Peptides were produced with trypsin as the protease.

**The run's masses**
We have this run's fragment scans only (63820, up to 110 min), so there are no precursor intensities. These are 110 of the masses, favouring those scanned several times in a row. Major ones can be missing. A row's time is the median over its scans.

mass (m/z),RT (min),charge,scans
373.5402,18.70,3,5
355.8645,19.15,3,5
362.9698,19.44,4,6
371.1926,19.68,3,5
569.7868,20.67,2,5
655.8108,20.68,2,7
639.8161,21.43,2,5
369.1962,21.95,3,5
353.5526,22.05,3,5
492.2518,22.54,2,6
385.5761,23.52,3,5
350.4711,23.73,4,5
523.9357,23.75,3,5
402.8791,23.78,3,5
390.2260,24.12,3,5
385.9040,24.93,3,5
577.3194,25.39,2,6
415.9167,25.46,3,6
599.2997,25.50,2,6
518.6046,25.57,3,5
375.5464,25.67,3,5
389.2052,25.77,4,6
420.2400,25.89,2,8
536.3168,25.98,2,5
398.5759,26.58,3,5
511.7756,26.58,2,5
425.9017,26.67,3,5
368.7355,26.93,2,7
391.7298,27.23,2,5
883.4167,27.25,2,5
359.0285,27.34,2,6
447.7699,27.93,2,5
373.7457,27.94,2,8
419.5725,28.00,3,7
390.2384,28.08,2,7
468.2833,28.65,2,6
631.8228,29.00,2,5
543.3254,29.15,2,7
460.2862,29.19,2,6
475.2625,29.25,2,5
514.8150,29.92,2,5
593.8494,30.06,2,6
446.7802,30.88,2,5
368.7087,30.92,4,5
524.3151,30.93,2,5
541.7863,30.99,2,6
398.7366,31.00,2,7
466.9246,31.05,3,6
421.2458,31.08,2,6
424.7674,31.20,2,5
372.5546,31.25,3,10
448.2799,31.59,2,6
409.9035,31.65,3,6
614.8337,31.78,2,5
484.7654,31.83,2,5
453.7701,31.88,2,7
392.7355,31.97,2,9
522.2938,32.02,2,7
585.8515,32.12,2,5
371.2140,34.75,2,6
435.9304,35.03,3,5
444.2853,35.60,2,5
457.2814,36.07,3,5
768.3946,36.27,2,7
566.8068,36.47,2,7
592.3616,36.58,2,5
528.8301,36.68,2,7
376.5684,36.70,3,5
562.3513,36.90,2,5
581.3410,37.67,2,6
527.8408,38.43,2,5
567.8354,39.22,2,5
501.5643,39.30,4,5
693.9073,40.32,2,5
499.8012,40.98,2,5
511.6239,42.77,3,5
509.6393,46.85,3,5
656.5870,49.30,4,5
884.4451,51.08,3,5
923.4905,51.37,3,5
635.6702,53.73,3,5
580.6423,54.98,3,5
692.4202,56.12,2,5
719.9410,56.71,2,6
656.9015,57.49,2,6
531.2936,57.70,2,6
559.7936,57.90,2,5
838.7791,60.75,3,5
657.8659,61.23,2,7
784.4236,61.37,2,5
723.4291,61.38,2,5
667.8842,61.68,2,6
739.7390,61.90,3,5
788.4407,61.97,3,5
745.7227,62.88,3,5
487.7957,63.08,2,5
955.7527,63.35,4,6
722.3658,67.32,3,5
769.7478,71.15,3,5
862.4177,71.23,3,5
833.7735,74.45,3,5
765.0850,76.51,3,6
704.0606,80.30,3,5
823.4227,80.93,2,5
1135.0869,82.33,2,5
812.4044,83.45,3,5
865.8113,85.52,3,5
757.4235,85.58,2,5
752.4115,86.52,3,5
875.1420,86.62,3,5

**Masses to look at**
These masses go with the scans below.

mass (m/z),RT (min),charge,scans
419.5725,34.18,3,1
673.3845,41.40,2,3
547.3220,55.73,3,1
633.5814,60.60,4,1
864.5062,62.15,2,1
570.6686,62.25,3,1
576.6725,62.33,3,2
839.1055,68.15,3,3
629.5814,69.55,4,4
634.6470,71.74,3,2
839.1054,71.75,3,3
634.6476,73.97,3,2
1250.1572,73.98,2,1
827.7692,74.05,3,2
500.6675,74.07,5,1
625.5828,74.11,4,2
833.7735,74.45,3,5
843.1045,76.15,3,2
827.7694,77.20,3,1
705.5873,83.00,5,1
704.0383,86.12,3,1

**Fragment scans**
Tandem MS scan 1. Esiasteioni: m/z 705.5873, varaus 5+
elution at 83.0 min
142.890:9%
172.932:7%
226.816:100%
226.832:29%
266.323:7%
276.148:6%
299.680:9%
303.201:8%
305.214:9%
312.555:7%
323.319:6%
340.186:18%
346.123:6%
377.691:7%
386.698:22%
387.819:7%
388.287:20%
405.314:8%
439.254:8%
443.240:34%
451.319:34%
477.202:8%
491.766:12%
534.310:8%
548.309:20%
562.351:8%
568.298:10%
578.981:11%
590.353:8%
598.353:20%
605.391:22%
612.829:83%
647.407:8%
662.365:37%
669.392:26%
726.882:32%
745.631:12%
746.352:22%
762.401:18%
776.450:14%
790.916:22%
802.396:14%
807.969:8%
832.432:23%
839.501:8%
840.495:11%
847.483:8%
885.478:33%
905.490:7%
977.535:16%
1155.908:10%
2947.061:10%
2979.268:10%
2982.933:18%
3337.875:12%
Assigned peaks: 451.32 y1 +K[+304.2071], 598.35 y2 +M[+15.9949], 299.68 y2^2, 669.39 y3 +A, 839.50 y5 +AV, 807.97 y9^2, 386.70 b4^2, 885.48 b5 +L, 443.24 b5^2, 491.77 b6^2 +P, 548.31 b7^2 +I, 612.83 b8^2 +E, 662.37 b9^2 +V, 726.88 b10^2 +E, 762.40 b11^2 +A, 790.92 b12^2 +G, 605.39 y3-CH4SO, 377.69 b4-H2O^2, 832.43 b13-H2O^2, 340.19 int(PIE), 439.25 int(PIEV), 562.35 int(K[+304.2071]E), 568.30 int(PIEVE), 647.41 int(DVK[+304.2071]), 776.45 int(EDVK[+304.2071]), 305.21 whole tag
Leading candidate: [+304.2071]-EHSNLPIEVEAGTVEDVK[+304.2071]EAVAM[+15.9949]K[+304.2071]
Estimated confidence: confident
Other contenders: -

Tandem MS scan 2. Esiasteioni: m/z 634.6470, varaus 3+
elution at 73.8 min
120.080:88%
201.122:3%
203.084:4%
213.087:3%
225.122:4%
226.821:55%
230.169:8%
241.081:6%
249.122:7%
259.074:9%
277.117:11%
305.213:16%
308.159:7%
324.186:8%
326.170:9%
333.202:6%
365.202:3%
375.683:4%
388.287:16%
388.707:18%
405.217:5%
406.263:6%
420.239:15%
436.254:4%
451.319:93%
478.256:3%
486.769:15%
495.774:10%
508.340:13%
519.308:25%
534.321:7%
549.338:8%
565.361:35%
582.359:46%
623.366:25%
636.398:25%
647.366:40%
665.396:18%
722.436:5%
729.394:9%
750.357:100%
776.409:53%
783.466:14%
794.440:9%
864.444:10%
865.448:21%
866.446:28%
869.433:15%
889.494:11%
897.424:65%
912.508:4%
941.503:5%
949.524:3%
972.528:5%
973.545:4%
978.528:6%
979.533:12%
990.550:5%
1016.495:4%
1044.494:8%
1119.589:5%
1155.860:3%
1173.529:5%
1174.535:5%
Assigned peaks: 451.32 y1 +K[+304.2071], 582.36 y2 +M, 729.39 y3 +M[+15.9949], 365.20 y3^2, 406.26 b1 +[+304.2071]-T, 750.36 b4 +NDD, 897.42 b5 +F, 1044.49 b6 +F, 1173.53 b7 +E, 665.40 y3-CH4SO, 333.20 y3-CH4SO^2, 794.44 y4-CH4SO, 941.50 y5-CH4SO, 869.43 a5, 1016.50 a6, 120.08 imm. F, 305.21 whole tag, 1174.54 b7+i
Leading candidate: [+304.2071]-TNDDFFEM[+15.9949]MK[+304.2071]
Estimated confidence: confident
Other contenders: -
Looks chimeric with: [+304.2071]-DVQELTEFANK[+304.2071], charge 3, m/z 634.69; its peaks: 519.31 b2, 565.36 y2, 636.40 y3, 647.37 b3, 776.41 b4, 783.47 y4, 889.49 b5, 912.51 y5, 1119.59 b7

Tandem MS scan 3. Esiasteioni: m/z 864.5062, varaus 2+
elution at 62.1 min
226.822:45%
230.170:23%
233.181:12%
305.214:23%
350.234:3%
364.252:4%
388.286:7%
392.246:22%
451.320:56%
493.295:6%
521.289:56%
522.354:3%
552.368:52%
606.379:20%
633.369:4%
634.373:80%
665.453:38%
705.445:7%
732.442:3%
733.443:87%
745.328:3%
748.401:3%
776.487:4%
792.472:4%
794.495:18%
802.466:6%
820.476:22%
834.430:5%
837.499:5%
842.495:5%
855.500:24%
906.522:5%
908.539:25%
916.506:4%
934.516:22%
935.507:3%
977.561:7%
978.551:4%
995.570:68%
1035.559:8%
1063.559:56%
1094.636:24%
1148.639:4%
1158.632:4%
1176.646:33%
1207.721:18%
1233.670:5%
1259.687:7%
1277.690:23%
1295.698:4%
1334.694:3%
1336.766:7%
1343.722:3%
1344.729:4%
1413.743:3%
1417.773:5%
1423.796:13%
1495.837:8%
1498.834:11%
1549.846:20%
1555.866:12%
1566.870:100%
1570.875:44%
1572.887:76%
Assigned peaks: 451.32 y1 +K[+304.2071], 552.37 y2 +T, 665.45 y3 +L, 794.50 y4 +E, 908.54 y5 +N, 995.57 y6 +S, 1094.64 y7 +V, 1207.72 y8 +L, 1336.77 y9 +E, 392.25 b1 +[+304.2071]-S, 521.29 b2 +E, 634.37 b3 +L, 733.44 b4 +V, 820.48 b5 +S, 934.52 b6 +N, 1063.56 b7 +E, 1176.65 b8 +L, 1277.69 b9 +T, 776.49 y4-H2O, 977.56 y6-H2O, 978.55 y6-NH3, 802.47 b5-H2O, 916.51 b6-H2O, 1158.63 b8-H2O, 1259.69 b9-H2O, 364.25 a1, 493.30 a2, 606.38 a3, 705.45 a4, 906.52 a6, 1035.56 a7, 855.50 parent-H2O^2, 305.21 whole tag
Leading candidate: [+304.2071]-SELVSNELTK[+304.2071]
Estimated confidence: confident
Other contenders: -

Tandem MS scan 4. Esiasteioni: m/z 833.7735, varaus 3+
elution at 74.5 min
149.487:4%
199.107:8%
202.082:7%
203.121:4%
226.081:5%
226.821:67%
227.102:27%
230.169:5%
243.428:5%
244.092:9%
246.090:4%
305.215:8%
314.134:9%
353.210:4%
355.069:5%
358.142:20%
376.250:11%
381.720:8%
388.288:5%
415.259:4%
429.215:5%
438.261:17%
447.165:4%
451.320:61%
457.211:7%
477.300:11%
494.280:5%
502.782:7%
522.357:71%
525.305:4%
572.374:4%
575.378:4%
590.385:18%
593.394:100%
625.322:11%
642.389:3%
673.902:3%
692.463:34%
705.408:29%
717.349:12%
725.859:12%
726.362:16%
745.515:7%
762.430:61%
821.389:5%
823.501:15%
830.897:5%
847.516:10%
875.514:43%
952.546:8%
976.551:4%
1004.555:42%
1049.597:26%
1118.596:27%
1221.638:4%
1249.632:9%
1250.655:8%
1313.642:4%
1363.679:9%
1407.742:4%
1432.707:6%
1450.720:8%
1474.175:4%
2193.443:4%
Assigned peaks: 451.32 y1 +K[+304.2071], 522.36 y2 +A, 593.39 y3 +A, 692.46 y4 +V, 823.50 y5 +M, 952.55 y6 +E, 1049.60 y7 +P, 525.31 y7^2, 376.25 b1 +[+304.2071]-A, 477.30 b2 +T, 590.39 b3 +I, 705.41 b4 +D, 762.43 b5 +G, 875.51 b6 +L, 1004.56 b7 +E, 1118.60 b8 +N, 1249.63 b9 +M, 1363.68 b10 +N, 1450.72 b11 +S, 575.38 y3-H2O, 572.37 b3-H2O, 1432.71 b11-H2O, 847.52 a6, 1221.64 a9, 199.11 int(PE-CO), 202.08 int(NS), 226.08 int(EN-H2O), 227.10 int(PE), 244.09 int(EN), 246.09 int(NM), 314.13 int(SPE), 358.14 int(PEM), 447.17 int(NMNS), 457.21 int(PEMV), 305.22 whole tag
Leading candidate: [+304.2071]-ATIDGLENMNSPEMVAAK[+304.2071]
Estimated confidence: confident
Other contenders: -

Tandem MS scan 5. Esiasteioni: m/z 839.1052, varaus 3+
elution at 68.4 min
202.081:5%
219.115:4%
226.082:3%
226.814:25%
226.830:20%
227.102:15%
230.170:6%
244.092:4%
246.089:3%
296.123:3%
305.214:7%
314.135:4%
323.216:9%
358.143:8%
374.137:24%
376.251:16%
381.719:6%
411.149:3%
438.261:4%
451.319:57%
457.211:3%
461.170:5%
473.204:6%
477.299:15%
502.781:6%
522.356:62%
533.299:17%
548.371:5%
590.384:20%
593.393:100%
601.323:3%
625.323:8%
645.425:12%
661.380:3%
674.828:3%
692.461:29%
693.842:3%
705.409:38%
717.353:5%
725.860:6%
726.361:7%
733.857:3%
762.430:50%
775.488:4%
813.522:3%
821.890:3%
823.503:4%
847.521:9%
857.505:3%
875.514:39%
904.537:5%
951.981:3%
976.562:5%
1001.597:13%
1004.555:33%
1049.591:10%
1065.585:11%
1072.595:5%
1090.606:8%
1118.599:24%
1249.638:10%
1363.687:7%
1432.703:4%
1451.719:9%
Against scan 4, this peptide measures about 16.00 Da heavier. The peaks in common include that scan's b7, b8, b9, b10, y1, y2, y3 and y4. Moved by the same mass, divided by the ion's charge: that scan's y7 to 1065.59, y7^2 to 533.30.
Assigned peaks: 451.32 y1 +K[+304.2071], 522.36 y2 +A, 593.39 y3 +A, 692.46 y4 +V, 1065.59 y7 +PEM[+15.9949], 533.30 y7^2, 376.25 b1 +[+304.2071]-A, 477.30 b2 +T, 590.38 b3 +I, 705.41 b4 +D, 762.43 b5 +G, 875.51 b6 +L, 1004.56 b7 +E, 1118.60 b8 +N, 1249.64 b9 +M, 1363.69 b10 +N, 904.54 y6-CH4SO, 1001.60 y7-CH4SO, 625.32 y9-NH3^2, 857.51 b6-H2O, 1432.70 b11-H2O, 847.52 a6, 976.56 a7, 1090.61 a8, 202.08 int(NS), 226.08 int(EN-H2O), 227.10 int(PE), 244.09 int(EN), 246.09 int(NM), 296.12 int(SPE-H2O), 314.14 int(SPE), 374.14 int(PEM[+15.9949]), 461.17 int(SPEM[+15.9949]), 473.20 int(PEM[+15.9949]V), 305.21 whole tag
Leading candidate: [+304.2071]-ATIDGLENMNSPEM[+15.9949]VAAK[+304.2071]
Estimated confidence: confident
Other contenders: -

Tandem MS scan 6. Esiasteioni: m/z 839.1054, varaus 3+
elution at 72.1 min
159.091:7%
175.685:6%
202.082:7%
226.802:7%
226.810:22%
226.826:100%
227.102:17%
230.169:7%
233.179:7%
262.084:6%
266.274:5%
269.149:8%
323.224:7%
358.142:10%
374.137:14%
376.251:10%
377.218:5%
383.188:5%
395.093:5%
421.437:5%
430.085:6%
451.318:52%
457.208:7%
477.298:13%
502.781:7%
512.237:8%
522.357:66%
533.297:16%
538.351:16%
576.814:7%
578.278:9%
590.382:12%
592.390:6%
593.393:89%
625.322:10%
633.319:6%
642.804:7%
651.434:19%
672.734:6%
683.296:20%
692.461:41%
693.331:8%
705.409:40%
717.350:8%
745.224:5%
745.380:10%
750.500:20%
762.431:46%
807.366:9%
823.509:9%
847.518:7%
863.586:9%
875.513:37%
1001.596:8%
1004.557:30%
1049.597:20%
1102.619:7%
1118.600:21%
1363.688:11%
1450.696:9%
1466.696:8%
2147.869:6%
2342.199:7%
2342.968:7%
The same precursor as scan 5, but 4 min later. A modification may sit on another residue here, which would move the fragments between the two sites. Shared peaks include scan 5's b5, b6, b7, b8, y1, y2, y3 and y4.
Assigned peaks: 451.32 y1 +K[+304.2071], 522.36 y2 +A, 593.39 y3 +A, 692.46 y4 +V, 823.51 y5 +M, 1049.60 y7 +PE, 376.25 b1 +[+304.2071]-A, 477.30 b2 +T, 590.38 b3 +I, 705.41 b4 +D, 762.43 b5 +G, 875.51 b6 +L, 1004.56 b7 +E, 1118.60 b8 +N, 1466.70 b11 +M[+15.9949]NS, 847.52 a6, 202.08 int(NS), 227.10 int(PE), 262.08 int(NM[+15.9949]), 358.14 int(PEM), 457.21 int(PEMV)
Leading candidate: [+304.2071]-ATIDGLENM[+15.9949]NSPEMVAAK[+304.2071]
Estimated confidence: probable
Other contenders: [+304.2071]-ATIDGLENMNSPEM[+15.9949]VAAK[+304.2071] (unlikely)

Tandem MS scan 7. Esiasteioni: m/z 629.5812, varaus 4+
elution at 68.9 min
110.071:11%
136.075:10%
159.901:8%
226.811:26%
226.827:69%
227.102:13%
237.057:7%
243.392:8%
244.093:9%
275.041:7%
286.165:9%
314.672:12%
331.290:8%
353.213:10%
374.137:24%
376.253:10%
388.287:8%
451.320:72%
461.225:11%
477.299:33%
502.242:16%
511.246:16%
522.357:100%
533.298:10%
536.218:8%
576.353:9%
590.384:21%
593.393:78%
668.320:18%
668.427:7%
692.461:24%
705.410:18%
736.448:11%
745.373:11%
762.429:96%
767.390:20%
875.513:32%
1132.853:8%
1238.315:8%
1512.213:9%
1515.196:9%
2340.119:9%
The same neutral mass as scan 6, at another charge, but 3 min earlier. A modification may sit on another residue here, which would move the fragments between the two sites. The peaks in common include scan 6's b3, b4, b5, b6, y1, y2, y3 and y4.
Assigned peaks: 451.32 y1 +K[+304.2071], 522.36 y2 +A, 593.39 y3 +A, 692.46 y4 +V, 533.30 y7^2 +PEM[+15.9949], 376.25 b1 +[+304.2071]-A, 477.30 b2 +T, 590.38 b3 +I, 705.41 b4 +D, 762.43 b5 +G, 875.51 b6 +L, 227.10 int(PE), 244.09 int(EN), 374.14 int(PEM[+15.9949])
Leading candidate: [+304.2071]-ATIDGLENMNSPEM[+15.9949]VAAK[+304.2071]
Estimated confidence: probable
Other contenders: [+304.2071]-ATIDGLENM[+15.9949]NSPEMVAAK[+304.2071] (unlikely)

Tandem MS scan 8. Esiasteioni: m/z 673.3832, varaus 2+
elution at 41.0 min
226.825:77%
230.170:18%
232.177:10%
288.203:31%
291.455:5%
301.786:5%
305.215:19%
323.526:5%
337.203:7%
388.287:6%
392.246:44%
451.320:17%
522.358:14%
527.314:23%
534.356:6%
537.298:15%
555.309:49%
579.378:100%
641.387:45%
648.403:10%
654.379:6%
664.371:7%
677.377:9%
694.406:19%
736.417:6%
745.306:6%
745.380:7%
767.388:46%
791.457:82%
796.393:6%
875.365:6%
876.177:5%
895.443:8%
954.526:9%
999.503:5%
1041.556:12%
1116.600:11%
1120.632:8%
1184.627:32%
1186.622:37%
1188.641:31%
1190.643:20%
Assigned peaks: 451.32 y1 +K[+304.2071], 522.36 y2 +A, 579.38 y3 +G, 694.41 y4 +N[+0.9840], 791.46 y5 +P, 954.53 y6 +Y, 392.25 b1 +[+304.2071]-S, 555.31 b2 +Y, 767.39 b4 +PN[+0.9840], 895.44 b6 +GA, 677.38 y4-NH3, 537.30 b2-H2O, 527.31 a2, 664.37 parent-H2O^2, 305.22 whole tag
Leading candidate: [+304.2071]-SYPN[+0.9840]GAK[+304.2071]
Estimated confidence: confident
Other contenders: -

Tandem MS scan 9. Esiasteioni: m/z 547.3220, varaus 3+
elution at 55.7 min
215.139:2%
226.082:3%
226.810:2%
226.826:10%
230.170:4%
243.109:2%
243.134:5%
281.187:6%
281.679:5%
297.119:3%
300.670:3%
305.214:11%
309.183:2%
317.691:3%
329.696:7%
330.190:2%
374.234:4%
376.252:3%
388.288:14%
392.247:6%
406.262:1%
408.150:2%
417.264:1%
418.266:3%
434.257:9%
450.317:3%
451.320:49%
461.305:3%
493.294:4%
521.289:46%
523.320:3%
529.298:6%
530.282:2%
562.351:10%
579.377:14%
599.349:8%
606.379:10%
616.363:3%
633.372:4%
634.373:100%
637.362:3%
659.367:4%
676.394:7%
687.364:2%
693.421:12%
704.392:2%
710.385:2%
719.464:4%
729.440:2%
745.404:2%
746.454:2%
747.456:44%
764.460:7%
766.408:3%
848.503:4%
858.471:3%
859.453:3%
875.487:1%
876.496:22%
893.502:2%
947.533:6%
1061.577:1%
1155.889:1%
Assigned peaks: 451.32 y1 +K[+304.2071], 579.38 y2 +Q, 693.42 y3 +N, 764.46 y4 +A, 893.50 y5 +E, 392.25 b1 +[+304.2071]-S, 521.29 b2 +E, 634.37 b3 +L, 747.46 b4 +L, 876.50 b5 +E, 947.53 b6 +A, 1061.58 b7 +N, 562.35 y2-NH3, 281.68 y2-NH3^2, 676.39 y3-NH3, 875.49 y5-H2O, 616.36 b3-H2O, 729.44 b4-H2O, 493.29 a2, 606.38 a3, 719.46 a4, 848.50 a5, 215.14 int(EL-CO), 243.11 int(NQ), 243.13 int(EL), 305.21 whole tag
Leading candidate: [+304.2071]-SELLEANQK[+304.2071]
Estimated confidence: confident
Other contenders: -

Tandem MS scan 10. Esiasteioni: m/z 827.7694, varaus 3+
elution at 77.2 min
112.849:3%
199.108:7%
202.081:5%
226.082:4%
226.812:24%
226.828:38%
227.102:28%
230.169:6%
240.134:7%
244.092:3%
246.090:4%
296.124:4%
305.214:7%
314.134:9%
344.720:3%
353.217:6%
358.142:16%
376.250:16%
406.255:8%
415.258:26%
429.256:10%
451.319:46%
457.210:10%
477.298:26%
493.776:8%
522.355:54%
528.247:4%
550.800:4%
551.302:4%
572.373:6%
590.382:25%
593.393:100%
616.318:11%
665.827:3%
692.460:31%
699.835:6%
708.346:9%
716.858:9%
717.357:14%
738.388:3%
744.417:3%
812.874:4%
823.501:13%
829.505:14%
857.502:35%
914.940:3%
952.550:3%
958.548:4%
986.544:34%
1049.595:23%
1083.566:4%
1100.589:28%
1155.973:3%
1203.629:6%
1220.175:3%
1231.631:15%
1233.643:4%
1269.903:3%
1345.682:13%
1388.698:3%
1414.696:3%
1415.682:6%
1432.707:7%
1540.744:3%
Relative to scan 4, this peptide measures about 18.01 Da lighter. Recurring here: scan 4's b3, y1, y2, y3, y4, y5, y6 and y7. Moved by the same mass: that scan's b5 to 744.42, b6 to 857.50, b7 to 986.54, b8 to 1100.59, b9 to 1231.63.
Assigned peaks: 451.32 y1 +K[+304.2071], 522.36 y2 +A, 593.39 y3 +A, 692.46 y4 +V, 823.50 y5 +M, 952.55 y6 +E, 1049.60 y7 +P, 376.25 b1 +[+304.2071]-A, 477.30 b2 +T, 590.38 b3 +I, 744.42 b5 +D[-18.0106]G, 857.50 b6 +L, 986.54 b7 +E, 1100.59 b8 +N, 1231.63 b9 +M, 1345.68 b10 +N, 1432.71 b11 +S, 1233.64 y9-NH3, 572.37 b3-H2O, 1083.57 b8-NH3, 1414.70 b11-H2O, 1415.68 b11-NH3, 829.51 a6, 958.55 a7, 1203.63 a9, 199.11 int(PE-CO), 202.08 int(NS), 226.08 int(EN-H2O), 227.10 int(PE), 244.09 int(EN), 246.09 int(NM), 296.12 int(SPE-H2O), 314.13 int(SPE), 358.14 int(PEM), 457.21 int(PEMV), 528.25 int(PEMVA), 305.21 whole tag
Leading candidate: [+304.2071]-ATID[-18.0106]GLENMNSPEMVAAK[+304.2071]
Estimated confidence: probable
Other contenders: -

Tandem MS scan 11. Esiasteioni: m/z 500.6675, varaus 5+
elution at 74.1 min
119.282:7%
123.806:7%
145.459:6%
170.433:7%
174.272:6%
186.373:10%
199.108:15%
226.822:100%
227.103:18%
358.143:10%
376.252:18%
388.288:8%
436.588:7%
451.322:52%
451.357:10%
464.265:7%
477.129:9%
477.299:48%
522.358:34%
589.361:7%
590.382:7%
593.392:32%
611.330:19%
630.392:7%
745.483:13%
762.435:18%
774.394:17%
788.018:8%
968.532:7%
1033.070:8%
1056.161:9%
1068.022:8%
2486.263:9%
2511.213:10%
The same neutral mass as scan 4, in a different charge state and at about the same time. Shared peaks include scan 4's b1, b2, b3, b5, y1, y2 and y3.
Assigned peaks: 451.32 y1 +K[+304.2071], 522.36 y2 +A, 593.39 y3 +A, 376.25 b1 +[+304.2071]-A, 477.30 b2 +T, 590.38 b3 +I, 762.44 b5 +DG, 358.14 int(PEM)
Leading candidate: [+304.2071]-ATIDGLENMNSPEMVAAK[+304.2071]
Estimated confidence: probable
Other contenders: -

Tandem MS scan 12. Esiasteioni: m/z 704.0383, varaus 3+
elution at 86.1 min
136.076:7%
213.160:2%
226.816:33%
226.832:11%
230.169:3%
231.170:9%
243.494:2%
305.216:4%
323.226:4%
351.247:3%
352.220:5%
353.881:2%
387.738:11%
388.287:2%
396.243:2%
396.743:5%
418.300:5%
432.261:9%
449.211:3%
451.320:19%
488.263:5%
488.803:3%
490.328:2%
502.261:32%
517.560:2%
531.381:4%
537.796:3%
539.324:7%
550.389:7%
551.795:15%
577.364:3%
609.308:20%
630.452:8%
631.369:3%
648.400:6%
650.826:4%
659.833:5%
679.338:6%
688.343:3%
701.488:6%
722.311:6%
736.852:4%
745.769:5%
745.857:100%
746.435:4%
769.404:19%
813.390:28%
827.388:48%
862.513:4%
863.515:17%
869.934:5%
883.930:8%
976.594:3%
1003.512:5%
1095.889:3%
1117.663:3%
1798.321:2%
Assigned peaks: 231.17 y2 +VL, 769.40 b4, 1003.51 b6 +PH, 502.26 b6^2, 551.80 b7^2 +V, 609.31 b8^2 +D, 659.83 b9^2 +T, 688.34 b10^2 +G, 745.86 b11^2 +D, 827.39 b12^2 +Y, 883.93 b13^2 +I, 213.16 y2-H2O, 650.83 b9-H2O^2, 679.34 b10-H2O^2, 736.85 b11-H2O^2, 449.21 int(PHVD), 136.08 imm. Y, 305.22 whole tag
Leading candidate: [+304.2071]-AEYTPHVDTGDYIIVL
Estimated confidence: confident
Other contenders: -

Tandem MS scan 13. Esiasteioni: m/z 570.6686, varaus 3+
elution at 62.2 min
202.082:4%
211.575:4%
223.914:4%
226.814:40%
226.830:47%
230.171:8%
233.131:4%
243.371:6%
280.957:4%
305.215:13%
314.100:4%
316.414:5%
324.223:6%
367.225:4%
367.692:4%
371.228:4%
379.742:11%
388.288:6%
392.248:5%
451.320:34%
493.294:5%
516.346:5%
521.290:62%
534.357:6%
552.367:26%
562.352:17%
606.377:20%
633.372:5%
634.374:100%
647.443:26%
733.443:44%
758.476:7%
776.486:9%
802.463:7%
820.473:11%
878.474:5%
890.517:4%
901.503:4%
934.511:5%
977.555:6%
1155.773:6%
Against scan 3, this peptide measures about 18.01 Da lighter. Recurring here: scan 3's b1, b2, b3, b4, b5, b6 and y1. Shifted by that mass: that scan's y2 to 534.36, y3 to 647.44, y4 to 776.49, y5 to 890.52, y6 to 977.56.
Assigned peaks: 451.32 y1 +K[+304.2071], 534.36 y2 +T[-18.0106], 647.44 y3 +L, 324.22 y3^2, 776.49 y4 +E, 890.52 y5 +N, 977.56 y6 +S, 392.25 b1 +[+304.2071]-S, 521.29 b2 +E, 634.37 b3 +L, 733.44 b4 +V, 820.47 b5 +S, 934.51 b6 +N, 516.35 y2-H2O, 758.48 y4-H2O, 379.74 y4-H2O^2, 802.46 b5-H2O, 493.29 a2, 606.38 a3, 202.08 int(SN), 305.22 whole tag
Leading candidate: [+304.2071]-SELVSNELT[-18.0106]K[+304.2071]
Estimated confidence: likely
Other contenders: [+304.2071]-SELVSNE[-18.0106]LTK[+304.2071] (unlikely)

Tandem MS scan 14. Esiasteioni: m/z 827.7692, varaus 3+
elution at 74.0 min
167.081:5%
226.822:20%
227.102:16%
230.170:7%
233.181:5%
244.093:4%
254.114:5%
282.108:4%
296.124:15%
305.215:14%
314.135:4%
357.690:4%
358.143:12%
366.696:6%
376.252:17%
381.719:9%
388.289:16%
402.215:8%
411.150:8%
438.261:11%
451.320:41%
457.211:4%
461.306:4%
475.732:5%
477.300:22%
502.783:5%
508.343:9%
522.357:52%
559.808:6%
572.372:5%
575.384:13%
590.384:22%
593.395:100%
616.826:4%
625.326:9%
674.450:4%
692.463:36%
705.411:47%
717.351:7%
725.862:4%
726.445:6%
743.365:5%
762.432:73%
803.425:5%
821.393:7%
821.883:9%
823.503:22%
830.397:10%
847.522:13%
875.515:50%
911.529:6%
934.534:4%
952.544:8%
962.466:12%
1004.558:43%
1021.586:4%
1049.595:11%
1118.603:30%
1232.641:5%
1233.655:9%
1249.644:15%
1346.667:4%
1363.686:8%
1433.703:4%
Assigned peaks: none made
Leading candidate: not identified

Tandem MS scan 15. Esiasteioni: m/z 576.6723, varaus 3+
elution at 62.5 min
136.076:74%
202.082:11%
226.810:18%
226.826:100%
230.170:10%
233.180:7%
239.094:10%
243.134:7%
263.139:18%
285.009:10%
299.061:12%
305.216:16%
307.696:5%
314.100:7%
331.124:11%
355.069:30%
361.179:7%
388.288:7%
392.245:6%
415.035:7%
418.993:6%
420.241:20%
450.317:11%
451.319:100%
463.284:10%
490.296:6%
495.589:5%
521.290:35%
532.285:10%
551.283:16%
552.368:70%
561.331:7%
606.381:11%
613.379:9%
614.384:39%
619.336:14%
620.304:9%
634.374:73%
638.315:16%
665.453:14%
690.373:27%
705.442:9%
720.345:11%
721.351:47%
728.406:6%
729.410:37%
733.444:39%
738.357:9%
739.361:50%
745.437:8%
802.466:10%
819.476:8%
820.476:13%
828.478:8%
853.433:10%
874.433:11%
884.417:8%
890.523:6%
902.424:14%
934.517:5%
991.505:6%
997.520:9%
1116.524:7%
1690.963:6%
The same neutral mass as scan 3, in a different charge state and at about the same time. The peaks in common include that scan's b2, b3, b4, b5, b6, y1, y2 and y3.
Assigned peaks: 451.32 y1 +K[+304.2071], 552.37 y2 +T, 665.45 y3 +L, 392.25 b1 +[+304.2071]-S, 521.29 b2 +E, 634.37 b3 +L, 733.44 b4 +V, 820.48 b5 +S, 934.52 b6 +N, 890.52 y5-H2O, 802.47 b5-H2O, 606.38 a3, 705.44 a4, 331.12 int(SNE), 305.22 whole tag
Leading candidate: [+304.2071]-SELVSNELTK[+304.2071]
Estimated confidence: confident
Other contenders: -

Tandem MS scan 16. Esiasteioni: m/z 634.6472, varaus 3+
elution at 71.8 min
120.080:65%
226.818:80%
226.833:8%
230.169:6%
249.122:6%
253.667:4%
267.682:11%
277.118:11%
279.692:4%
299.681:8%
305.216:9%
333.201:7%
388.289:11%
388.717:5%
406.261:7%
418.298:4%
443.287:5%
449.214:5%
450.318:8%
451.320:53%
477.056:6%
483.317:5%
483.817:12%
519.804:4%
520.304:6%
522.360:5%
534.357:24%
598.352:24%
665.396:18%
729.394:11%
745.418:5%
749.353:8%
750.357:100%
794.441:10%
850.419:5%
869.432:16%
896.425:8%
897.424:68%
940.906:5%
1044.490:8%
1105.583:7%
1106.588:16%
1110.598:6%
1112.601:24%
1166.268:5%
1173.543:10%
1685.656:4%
The same precursor as scan 2, but 2 min earlier. A modification may sit on another residue here, which would move the fragments between the two sites. Recurring here: scan 2's b1, b4, b5, b6, b7, y1 and y3.
Assigned peaks: 451.32 y1 +K[+304.2071], 598.35 y2 +M[+15.9949], 299.68 y2^2, 729.39 y3 +M, 406.26 b1 +[+304.2071]-T, 520.30 b2 +N, 750.36 b4 +DD, 897.42 b5 +F, 1044.49 b6 +F, 1173.54 b7 +E, 534.36 y2-CH4SO, 267.68 y2-CH4SO^2, 665.40 y3-CH4SO, 794.44 y4-CH4SO, 869.43 a5, 249.12 int(FE-CO), 277.12 int(FE), 120.08 imm. F, 305.22 whole tag
Leading candidate: [+304.2071]-TNDDFFEMM[+15.9949]K[+304.2071]
Estimated confidence: confident
Other contenders: -

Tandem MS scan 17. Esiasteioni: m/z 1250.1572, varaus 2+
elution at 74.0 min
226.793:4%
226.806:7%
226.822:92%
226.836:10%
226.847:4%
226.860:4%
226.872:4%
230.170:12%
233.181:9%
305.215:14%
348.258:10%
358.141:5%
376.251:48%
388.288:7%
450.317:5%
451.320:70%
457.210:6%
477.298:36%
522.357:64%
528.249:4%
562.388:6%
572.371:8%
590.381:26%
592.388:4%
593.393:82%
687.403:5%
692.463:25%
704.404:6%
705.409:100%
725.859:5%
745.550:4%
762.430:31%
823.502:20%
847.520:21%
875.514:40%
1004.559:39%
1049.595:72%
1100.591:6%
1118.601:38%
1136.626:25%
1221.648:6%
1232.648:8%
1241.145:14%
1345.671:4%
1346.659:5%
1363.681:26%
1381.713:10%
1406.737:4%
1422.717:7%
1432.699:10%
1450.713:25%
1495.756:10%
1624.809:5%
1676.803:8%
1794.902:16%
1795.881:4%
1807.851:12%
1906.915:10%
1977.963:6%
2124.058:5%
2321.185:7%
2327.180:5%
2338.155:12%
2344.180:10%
Same neutral mass as scan 4, at another charge and at about the same time. Shared peaks include that scan's b10, b11, y1, y2, y3, y4, y5 and y7.
Assigned peaks: 451.32 y1 +K[+304.2071], 522.36 y2 +A, 593.39 y3 +A, 692.46 y4 +V, 823.50 y5 +M, 1049.60 y7 +PE, 1136.63 y8 +S, 1381.71 y10 +MN, 1495.76 y11 +N, 1624.81 y12 +E, 1794.90 y14 +GL, 2124.06 y17 +TID, 376.25 b1 +[+304.2071]-A, 477.30 b2 +T, 590.38 b3 +I, 705.41 b4 +D, 762.43 b5 +G, 875.51 b6 +L, 1004.56 b7 +E, 1118.60 b8 +N, 1363.68 b10 +MN, 1450.71 b11 +S, 1676.80 b13 +PE, 1807.85 b14 +M, 1906.92 b15 +V, 1977.96 b16 +A, 572.37 b3-H2O, 687.40 b4-H2O, 1100.59 b8-H2O, 1345.67 b10-H2O, 1346.66 b10-NH3, 1432.70 b11-H2O, 348.26 a1, 562.39 a3, 847.52 a6, 1422.72 a11, 1241.15 parent-H2O^2, 358.14 int(PEM), 457.21 int(PEMV), 528.25 int(PEMVA), 305.22 whole tag
Leading candidate: [+304.2071]-ATIDGLENMNSPEMVAAK[+304.2071]
Estimated confidence: confident
Other contenders: -

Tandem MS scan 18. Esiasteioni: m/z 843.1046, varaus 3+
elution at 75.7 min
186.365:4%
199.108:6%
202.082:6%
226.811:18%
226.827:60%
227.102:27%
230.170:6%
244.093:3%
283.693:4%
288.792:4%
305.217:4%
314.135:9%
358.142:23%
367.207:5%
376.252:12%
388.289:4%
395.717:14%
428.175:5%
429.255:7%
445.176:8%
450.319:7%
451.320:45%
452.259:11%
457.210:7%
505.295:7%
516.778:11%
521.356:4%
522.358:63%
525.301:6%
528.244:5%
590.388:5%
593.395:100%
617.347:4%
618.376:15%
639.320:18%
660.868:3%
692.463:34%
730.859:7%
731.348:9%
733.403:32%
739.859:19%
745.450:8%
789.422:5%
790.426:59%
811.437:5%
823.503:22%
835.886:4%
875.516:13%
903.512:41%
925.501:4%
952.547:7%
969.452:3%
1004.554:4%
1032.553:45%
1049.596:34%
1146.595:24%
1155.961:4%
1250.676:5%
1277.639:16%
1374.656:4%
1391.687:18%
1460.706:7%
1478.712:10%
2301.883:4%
Compared with scan 11, this peptide measures about 27.99 Da heavier. The peaks in common include that scan's b1, y1, y2 and y3. Moved by the same mass: scan 11's b2 to 505.30, b3 to 618.38, b5 to 790.43.
Assigned peaks: 451.32 y1 +K[+304.2071], 522.36 y2 +A, 593.40 y3 +A, 692.46 y4 +V, 823.50 y5 +M, 952.55 y6 +E, 1049.60 y7 +P, 525.30 y7^2, 1250.68 y9 +NS, 376.25 b1 +[+304.2071]-A, 505.30 b2 +T[+27.9949], 618.38 b3 +I, 733.40 b4 +D, 790.43 b5 +G, 903.51 b6 +L, 1032.55 b7 +E, 1146.60 b8 +N, 1277.64 b9 +M, 1391.69 b10 +N, 1478.71 b11 +S, 1374.66 b10-NH3, 1460.71 b11-H2O, 590.39 a3, 875.52 a6, 1004.55 a7, 199.11 int(PE-CO), 202.08 int(NS), 227.10 int(PE), 244.09 int(EN), 314.14 int(SPE), 358.14 int(PEM), 428.18 int(NSPE), 445.18 int(SPEM), 457.21 int(PEMV), 305.22 whole tag
Leading candidate: [+304.2071]-AT[+27.9949]IDGLENMNSPEMVAAK[+304.2071]
Estimated confidence: probable
Other contenders: -

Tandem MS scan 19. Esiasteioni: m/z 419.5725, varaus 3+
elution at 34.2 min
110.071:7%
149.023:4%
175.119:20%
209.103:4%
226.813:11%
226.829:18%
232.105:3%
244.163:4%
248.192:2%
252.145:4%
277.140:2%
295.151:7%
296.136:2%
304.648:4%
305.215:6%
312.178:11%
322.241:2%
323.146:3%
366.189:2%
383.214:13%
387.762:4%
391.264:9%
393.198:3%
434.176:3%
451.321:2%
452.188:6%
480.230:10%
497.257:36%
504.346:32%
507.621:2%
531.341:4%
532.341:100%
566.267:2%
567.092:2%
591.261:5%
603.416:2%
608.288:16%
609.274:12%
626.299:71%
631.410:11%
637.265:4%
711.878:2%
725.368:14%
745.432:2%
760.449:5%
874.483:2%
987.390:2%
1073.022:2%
Assigned peaks: 175.12 y1 +R, 312.18 y2 +H, 383.21 y3 +A, 497.26 y4 +N, 626.30 y5 +E, 725.37 y6 +V, 532.34 b2 +[+304.2071]-NL, 631.41 b3 +V, 760.45 b4 +E, 295.15 y2-NH3, 366.19 y3-NH3, 480.23 y4-NH3, 608.29 y5-H2O, 609.27 y5-NH3, 304.65 y5-H2O^2, 391.26 a1, 504.35 a2, 603.42 a3, 209.10 int(AH), 323.15 int(NAH), 452.19 int(ENAH), 110.07 imm. H, 305.22 whole tag
Leading candidate: [+304.2071]-NLVENAHR
Estimated confidence: confident
Other contenders: -

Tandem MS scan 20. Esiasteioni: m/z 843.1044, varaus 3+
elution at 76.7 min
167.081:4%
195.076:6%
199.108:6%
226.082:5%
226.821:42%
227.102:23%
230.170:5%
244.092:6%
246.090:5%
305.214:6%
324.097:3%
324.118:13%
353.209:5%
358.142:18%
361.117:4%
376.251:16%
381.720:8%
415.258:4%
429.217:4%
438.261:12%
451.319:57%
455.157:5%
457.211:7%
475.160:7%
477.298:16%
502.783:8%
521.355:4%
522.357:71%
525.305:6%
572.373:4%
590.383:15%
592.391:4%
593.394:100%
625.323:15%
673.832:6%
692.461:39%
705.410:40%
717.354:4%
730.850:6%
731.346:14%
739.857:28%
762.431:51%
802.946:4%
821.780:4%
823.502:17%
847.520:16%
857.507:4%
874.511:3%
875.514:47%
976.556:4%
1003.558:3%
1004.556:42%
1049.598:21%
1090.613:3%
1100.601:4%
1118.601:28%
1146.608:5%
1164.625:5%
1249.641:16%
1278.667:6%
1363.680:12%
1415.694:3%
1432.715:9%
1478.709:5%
Same precursor as scan 18. A modification may sit on another residue here, which would move the fragments between the two sites. Recurring here: scan 18's b11, y1, y2, y3, y4, y5, y7 and y7^2.
Assigned peaks: 451.32 y1 +K[+304.2071], 522.36 y2 +A, 593.39 y3 +A, 692.46 y4 +V, 823.50 y5 +M, 1049.60 y7 +PE, 525.31 y7^2, 1164.63 y8 +S[+27.9949], 1278.67 y9 +N, 376.25 b1 +[+304.2071]-A, 477.30 b2 +T, 590.38 b3 +I, 705.41 b4 +D, 762.43 b5 +G, 875.51 b6 +L, 1004.56 b7 +E, 1118.60 b8 +N, 1249.64 b9 +M, 1363.68 b10 +N, 1478.71 b11 +S[+27.9949], 1146.61 y8-H2O, 572.37 b3-H2O, 857.51 b6-H2O, 847.52 a6, 976.56 a7, 199.11 int(PE-CO), 226.08 int(EN-H2O), 227.10 int(PE), 244.09 int(EN), 246.09 int(NM), 358.14 int(PEM), 361.12 int(MNS[+27.9949]), 457.21 int(PEMV), 475.16 int(NMNS[+27.9949]), 305.21 whole tag
Leading candidate: [+304.2071]-ATIDGLENMNS[+27.9949]PEMVAAK[+304.2071]
Estimated confidence: probable
Other contenders: -

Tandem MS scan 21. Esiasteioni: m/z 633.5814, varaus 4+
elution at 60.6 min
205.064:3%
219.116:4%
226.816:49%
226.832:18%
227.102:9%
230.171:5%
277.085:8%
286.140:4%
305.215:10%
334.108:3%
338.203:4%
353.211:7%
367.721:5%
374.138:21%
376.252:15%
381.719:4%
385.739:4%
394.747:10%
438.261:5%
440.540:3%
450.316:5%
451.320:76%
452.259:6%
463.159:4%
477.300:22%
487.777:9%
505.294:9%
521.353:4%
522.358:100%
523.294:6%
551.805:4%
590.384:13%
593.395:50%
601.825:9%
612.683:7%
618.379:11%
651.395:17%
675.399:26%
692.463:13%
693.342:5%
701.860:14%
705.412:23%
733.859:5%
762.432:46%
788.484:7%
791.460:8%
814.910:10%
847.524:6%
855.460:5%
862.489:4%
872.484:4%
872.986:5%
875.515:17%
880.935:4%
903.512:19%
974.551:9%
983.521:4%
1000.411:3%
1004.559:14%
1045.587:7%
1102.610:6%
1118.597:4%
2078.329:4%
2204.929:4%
Compared with scan 7, this peptide measures about 16.00 Da heavier. Shared peaks include scan 7's b3, b4, b5, b6, y1, y2, y3 and y4.
Assigned peaks: 451.32 y1 +K[+304.2071], 522.36 y2 +A, 593.40 y3 +A, 692.46 y4 +V, 376.25 b1 +[+304.2071]-A, 477.30 b2 +T, 590.38 b3 +I, 705.41 b4 +D, 762.43 b5 +G, 875.52 b6 +L, 1004.56 b7 +E, 1118.60 b8 +N, 847.52 a6, 227.10 int(PE), 277.09 int(EM[+15.9949]), 286.14 int(IDG), 374.14 int(PEM[+15.9949]), 463.16 int(NM[+15.9949]NS), 305.22 whole tag
Leading candidate: [+304.2071]-ATIDGLENM[+15.9949]NSPEM[+15.9949]VAAK[+304.2071]
Estimated confidence: confident
Other contenders: -
Looks chimeric with: [+304.2071]-AELGLDAAGM[+15.9949]EAK[+304.2071], charge 3, m/z 634.02; its peaks: 505.29 b2, 618.38 b3, 675.40 b4, 788.48 b5, 855.46 y5, 903.51 b6, 974.55 b7, 1045.59 b8, 1102.61 b9

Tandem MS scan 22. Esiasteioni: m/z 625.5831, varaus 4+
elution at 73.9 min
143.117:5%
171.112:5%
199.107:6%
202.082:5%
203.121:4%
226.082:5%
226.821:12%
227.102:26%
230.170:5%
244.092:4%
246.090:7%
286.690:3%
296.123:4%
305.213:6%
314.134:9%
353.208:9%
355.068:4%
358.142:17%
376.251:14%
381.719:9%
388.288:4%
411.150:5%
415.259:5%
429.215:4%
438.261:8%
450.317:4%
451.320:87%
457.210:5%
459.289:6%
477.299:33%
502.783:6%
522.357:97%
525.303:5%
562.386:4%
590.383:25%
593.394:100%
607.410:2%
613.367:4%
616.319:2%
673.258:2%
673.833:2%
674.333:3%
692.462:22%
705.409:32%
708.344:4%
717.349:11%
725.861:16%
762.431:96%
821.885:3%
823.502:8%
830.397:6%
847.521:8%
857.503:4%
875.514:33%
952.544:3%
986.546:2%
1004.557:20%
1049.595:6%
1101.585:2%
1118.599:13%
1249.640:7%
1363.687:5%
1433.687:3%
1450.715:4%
The same neutral mass as scan 11, at another charge and at about the same time. The peaks in common include scan 11's b1, b2, b3, b5, y1, y2 and y3.
Assigned peaks: 451.32 y1 +K[+304.2071], 522.36 y2 +A, 593.39 y3 +A, 692.46 y4 +V, 823.50 y5 +M, 952.54 y6 +E, 1049.60 y7 +P, 525.30 y7^2, 376.25 b1 +[+304.2071]-A, 477.30 b2 +T, 590.38 b3 +I, 705.41 b4 +D, 762.43 b5 +G, 875.51 b6 +L, 1004.56 b7 +E, 1118.60 b8 +N, 1249.64 b9 +M, 1363.69 b10 +N, 1450.72 b11 +S, 459.29 b2-H2O, 857.50 b6-H2O, 986.55 b7-H2O, 1433.69 b11-NH3, 562.39 a3, 847.52 a6, 143.12 int(GL-CO), 171.11 int(GL), 199.11 int(PE-CO), 202.08 int(NS), 226.08 int(EN-H2O), 227.10 int(PE), 244.09 int(EN), 246.09 int(NM), 296.12 int(SPE-H2O), 314.13 int(SPE), 358.14 int(PEM), 457.21 int(PEMV), 305.21 whole tag
Leading candidate: [+304.2071]-ATIDGLENMNSPEMVAAK[+304.2071]
Estimated confidence: confident
Other contenders: -

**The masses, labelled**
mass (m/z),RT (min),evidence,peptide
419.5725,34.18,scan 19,[+304.2071]-NLVENAHR
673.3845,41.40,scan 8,[+304.2071]-SYPN[+0.9840]GAK[+304.2071]
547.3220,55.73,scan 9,[+304.2071]-SELLEANQK[+304.2071]
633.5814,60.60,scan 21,[+304.2071]-ATIDGLENM[+15.9949]NSPEM[+15.9949]VAAK[+304.2071]
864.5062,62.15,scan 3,[+304.2071]-SELVSNELTK[+304.2071]
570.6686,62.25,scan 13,[+304.2071]-SELVSNELT[-18.0106]K[+304.2071] (uncertain)
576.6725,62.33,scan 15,[+304.2071]-SELVSNELTK[+304.2071]
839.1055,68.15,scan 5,[+304.2071]-ATIDGLENMNSPEM[+15.9949]VAAK[+304.2071]
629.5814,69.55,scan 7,[+304.2071]-ATIDGLENMNSPEM[+15.9949]VAAK[+304.2071] (site uncertain)
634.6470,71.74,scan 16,[+304.2071]-TNDDFFEMM[+15.9949]K[+304.2071]
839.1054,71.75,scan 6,[+304.2071]-ATIDGLENM[+15.9949]NSPEMVAAK[+304.2071] (site uncertain)
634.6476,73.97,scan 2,[+304.2071]-TNDDFFEM[+15.9949]MK[+304.2071]
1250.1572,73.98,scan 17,[+304.2071]-ATIDGLENMNSPEMVAAK[+304.2071]
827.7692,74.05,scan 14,unassigned
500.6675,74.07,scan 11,[+304.2071]-ATIDGLENMNSPEMVAAK[+304.2071]
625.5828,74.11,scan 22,[+304.2071]-ATIDGLENMNSPEMVAAK[+304.2071]
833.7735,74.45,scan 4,[+304.2071]-ATIDGLENMNSPEMVAAK[+304.2071]
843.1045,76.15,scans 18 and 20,[+304.2071]-ATIDGLENMNS[+27.9949]PEMVAAK[+304.2071]
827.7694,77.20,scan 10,[+304.2071]-ATID[-18.0106]GLENMNSPEMVAAK[+304.2071]
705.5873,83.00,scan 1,[+304.2071]-EHSNLPIEVEAGTVEDVK[+304.2071]EAVAM[+15.9949]K[+304.2071]
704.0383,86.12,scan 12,[+304.2071]-AEYTPHVDTGDYIIVL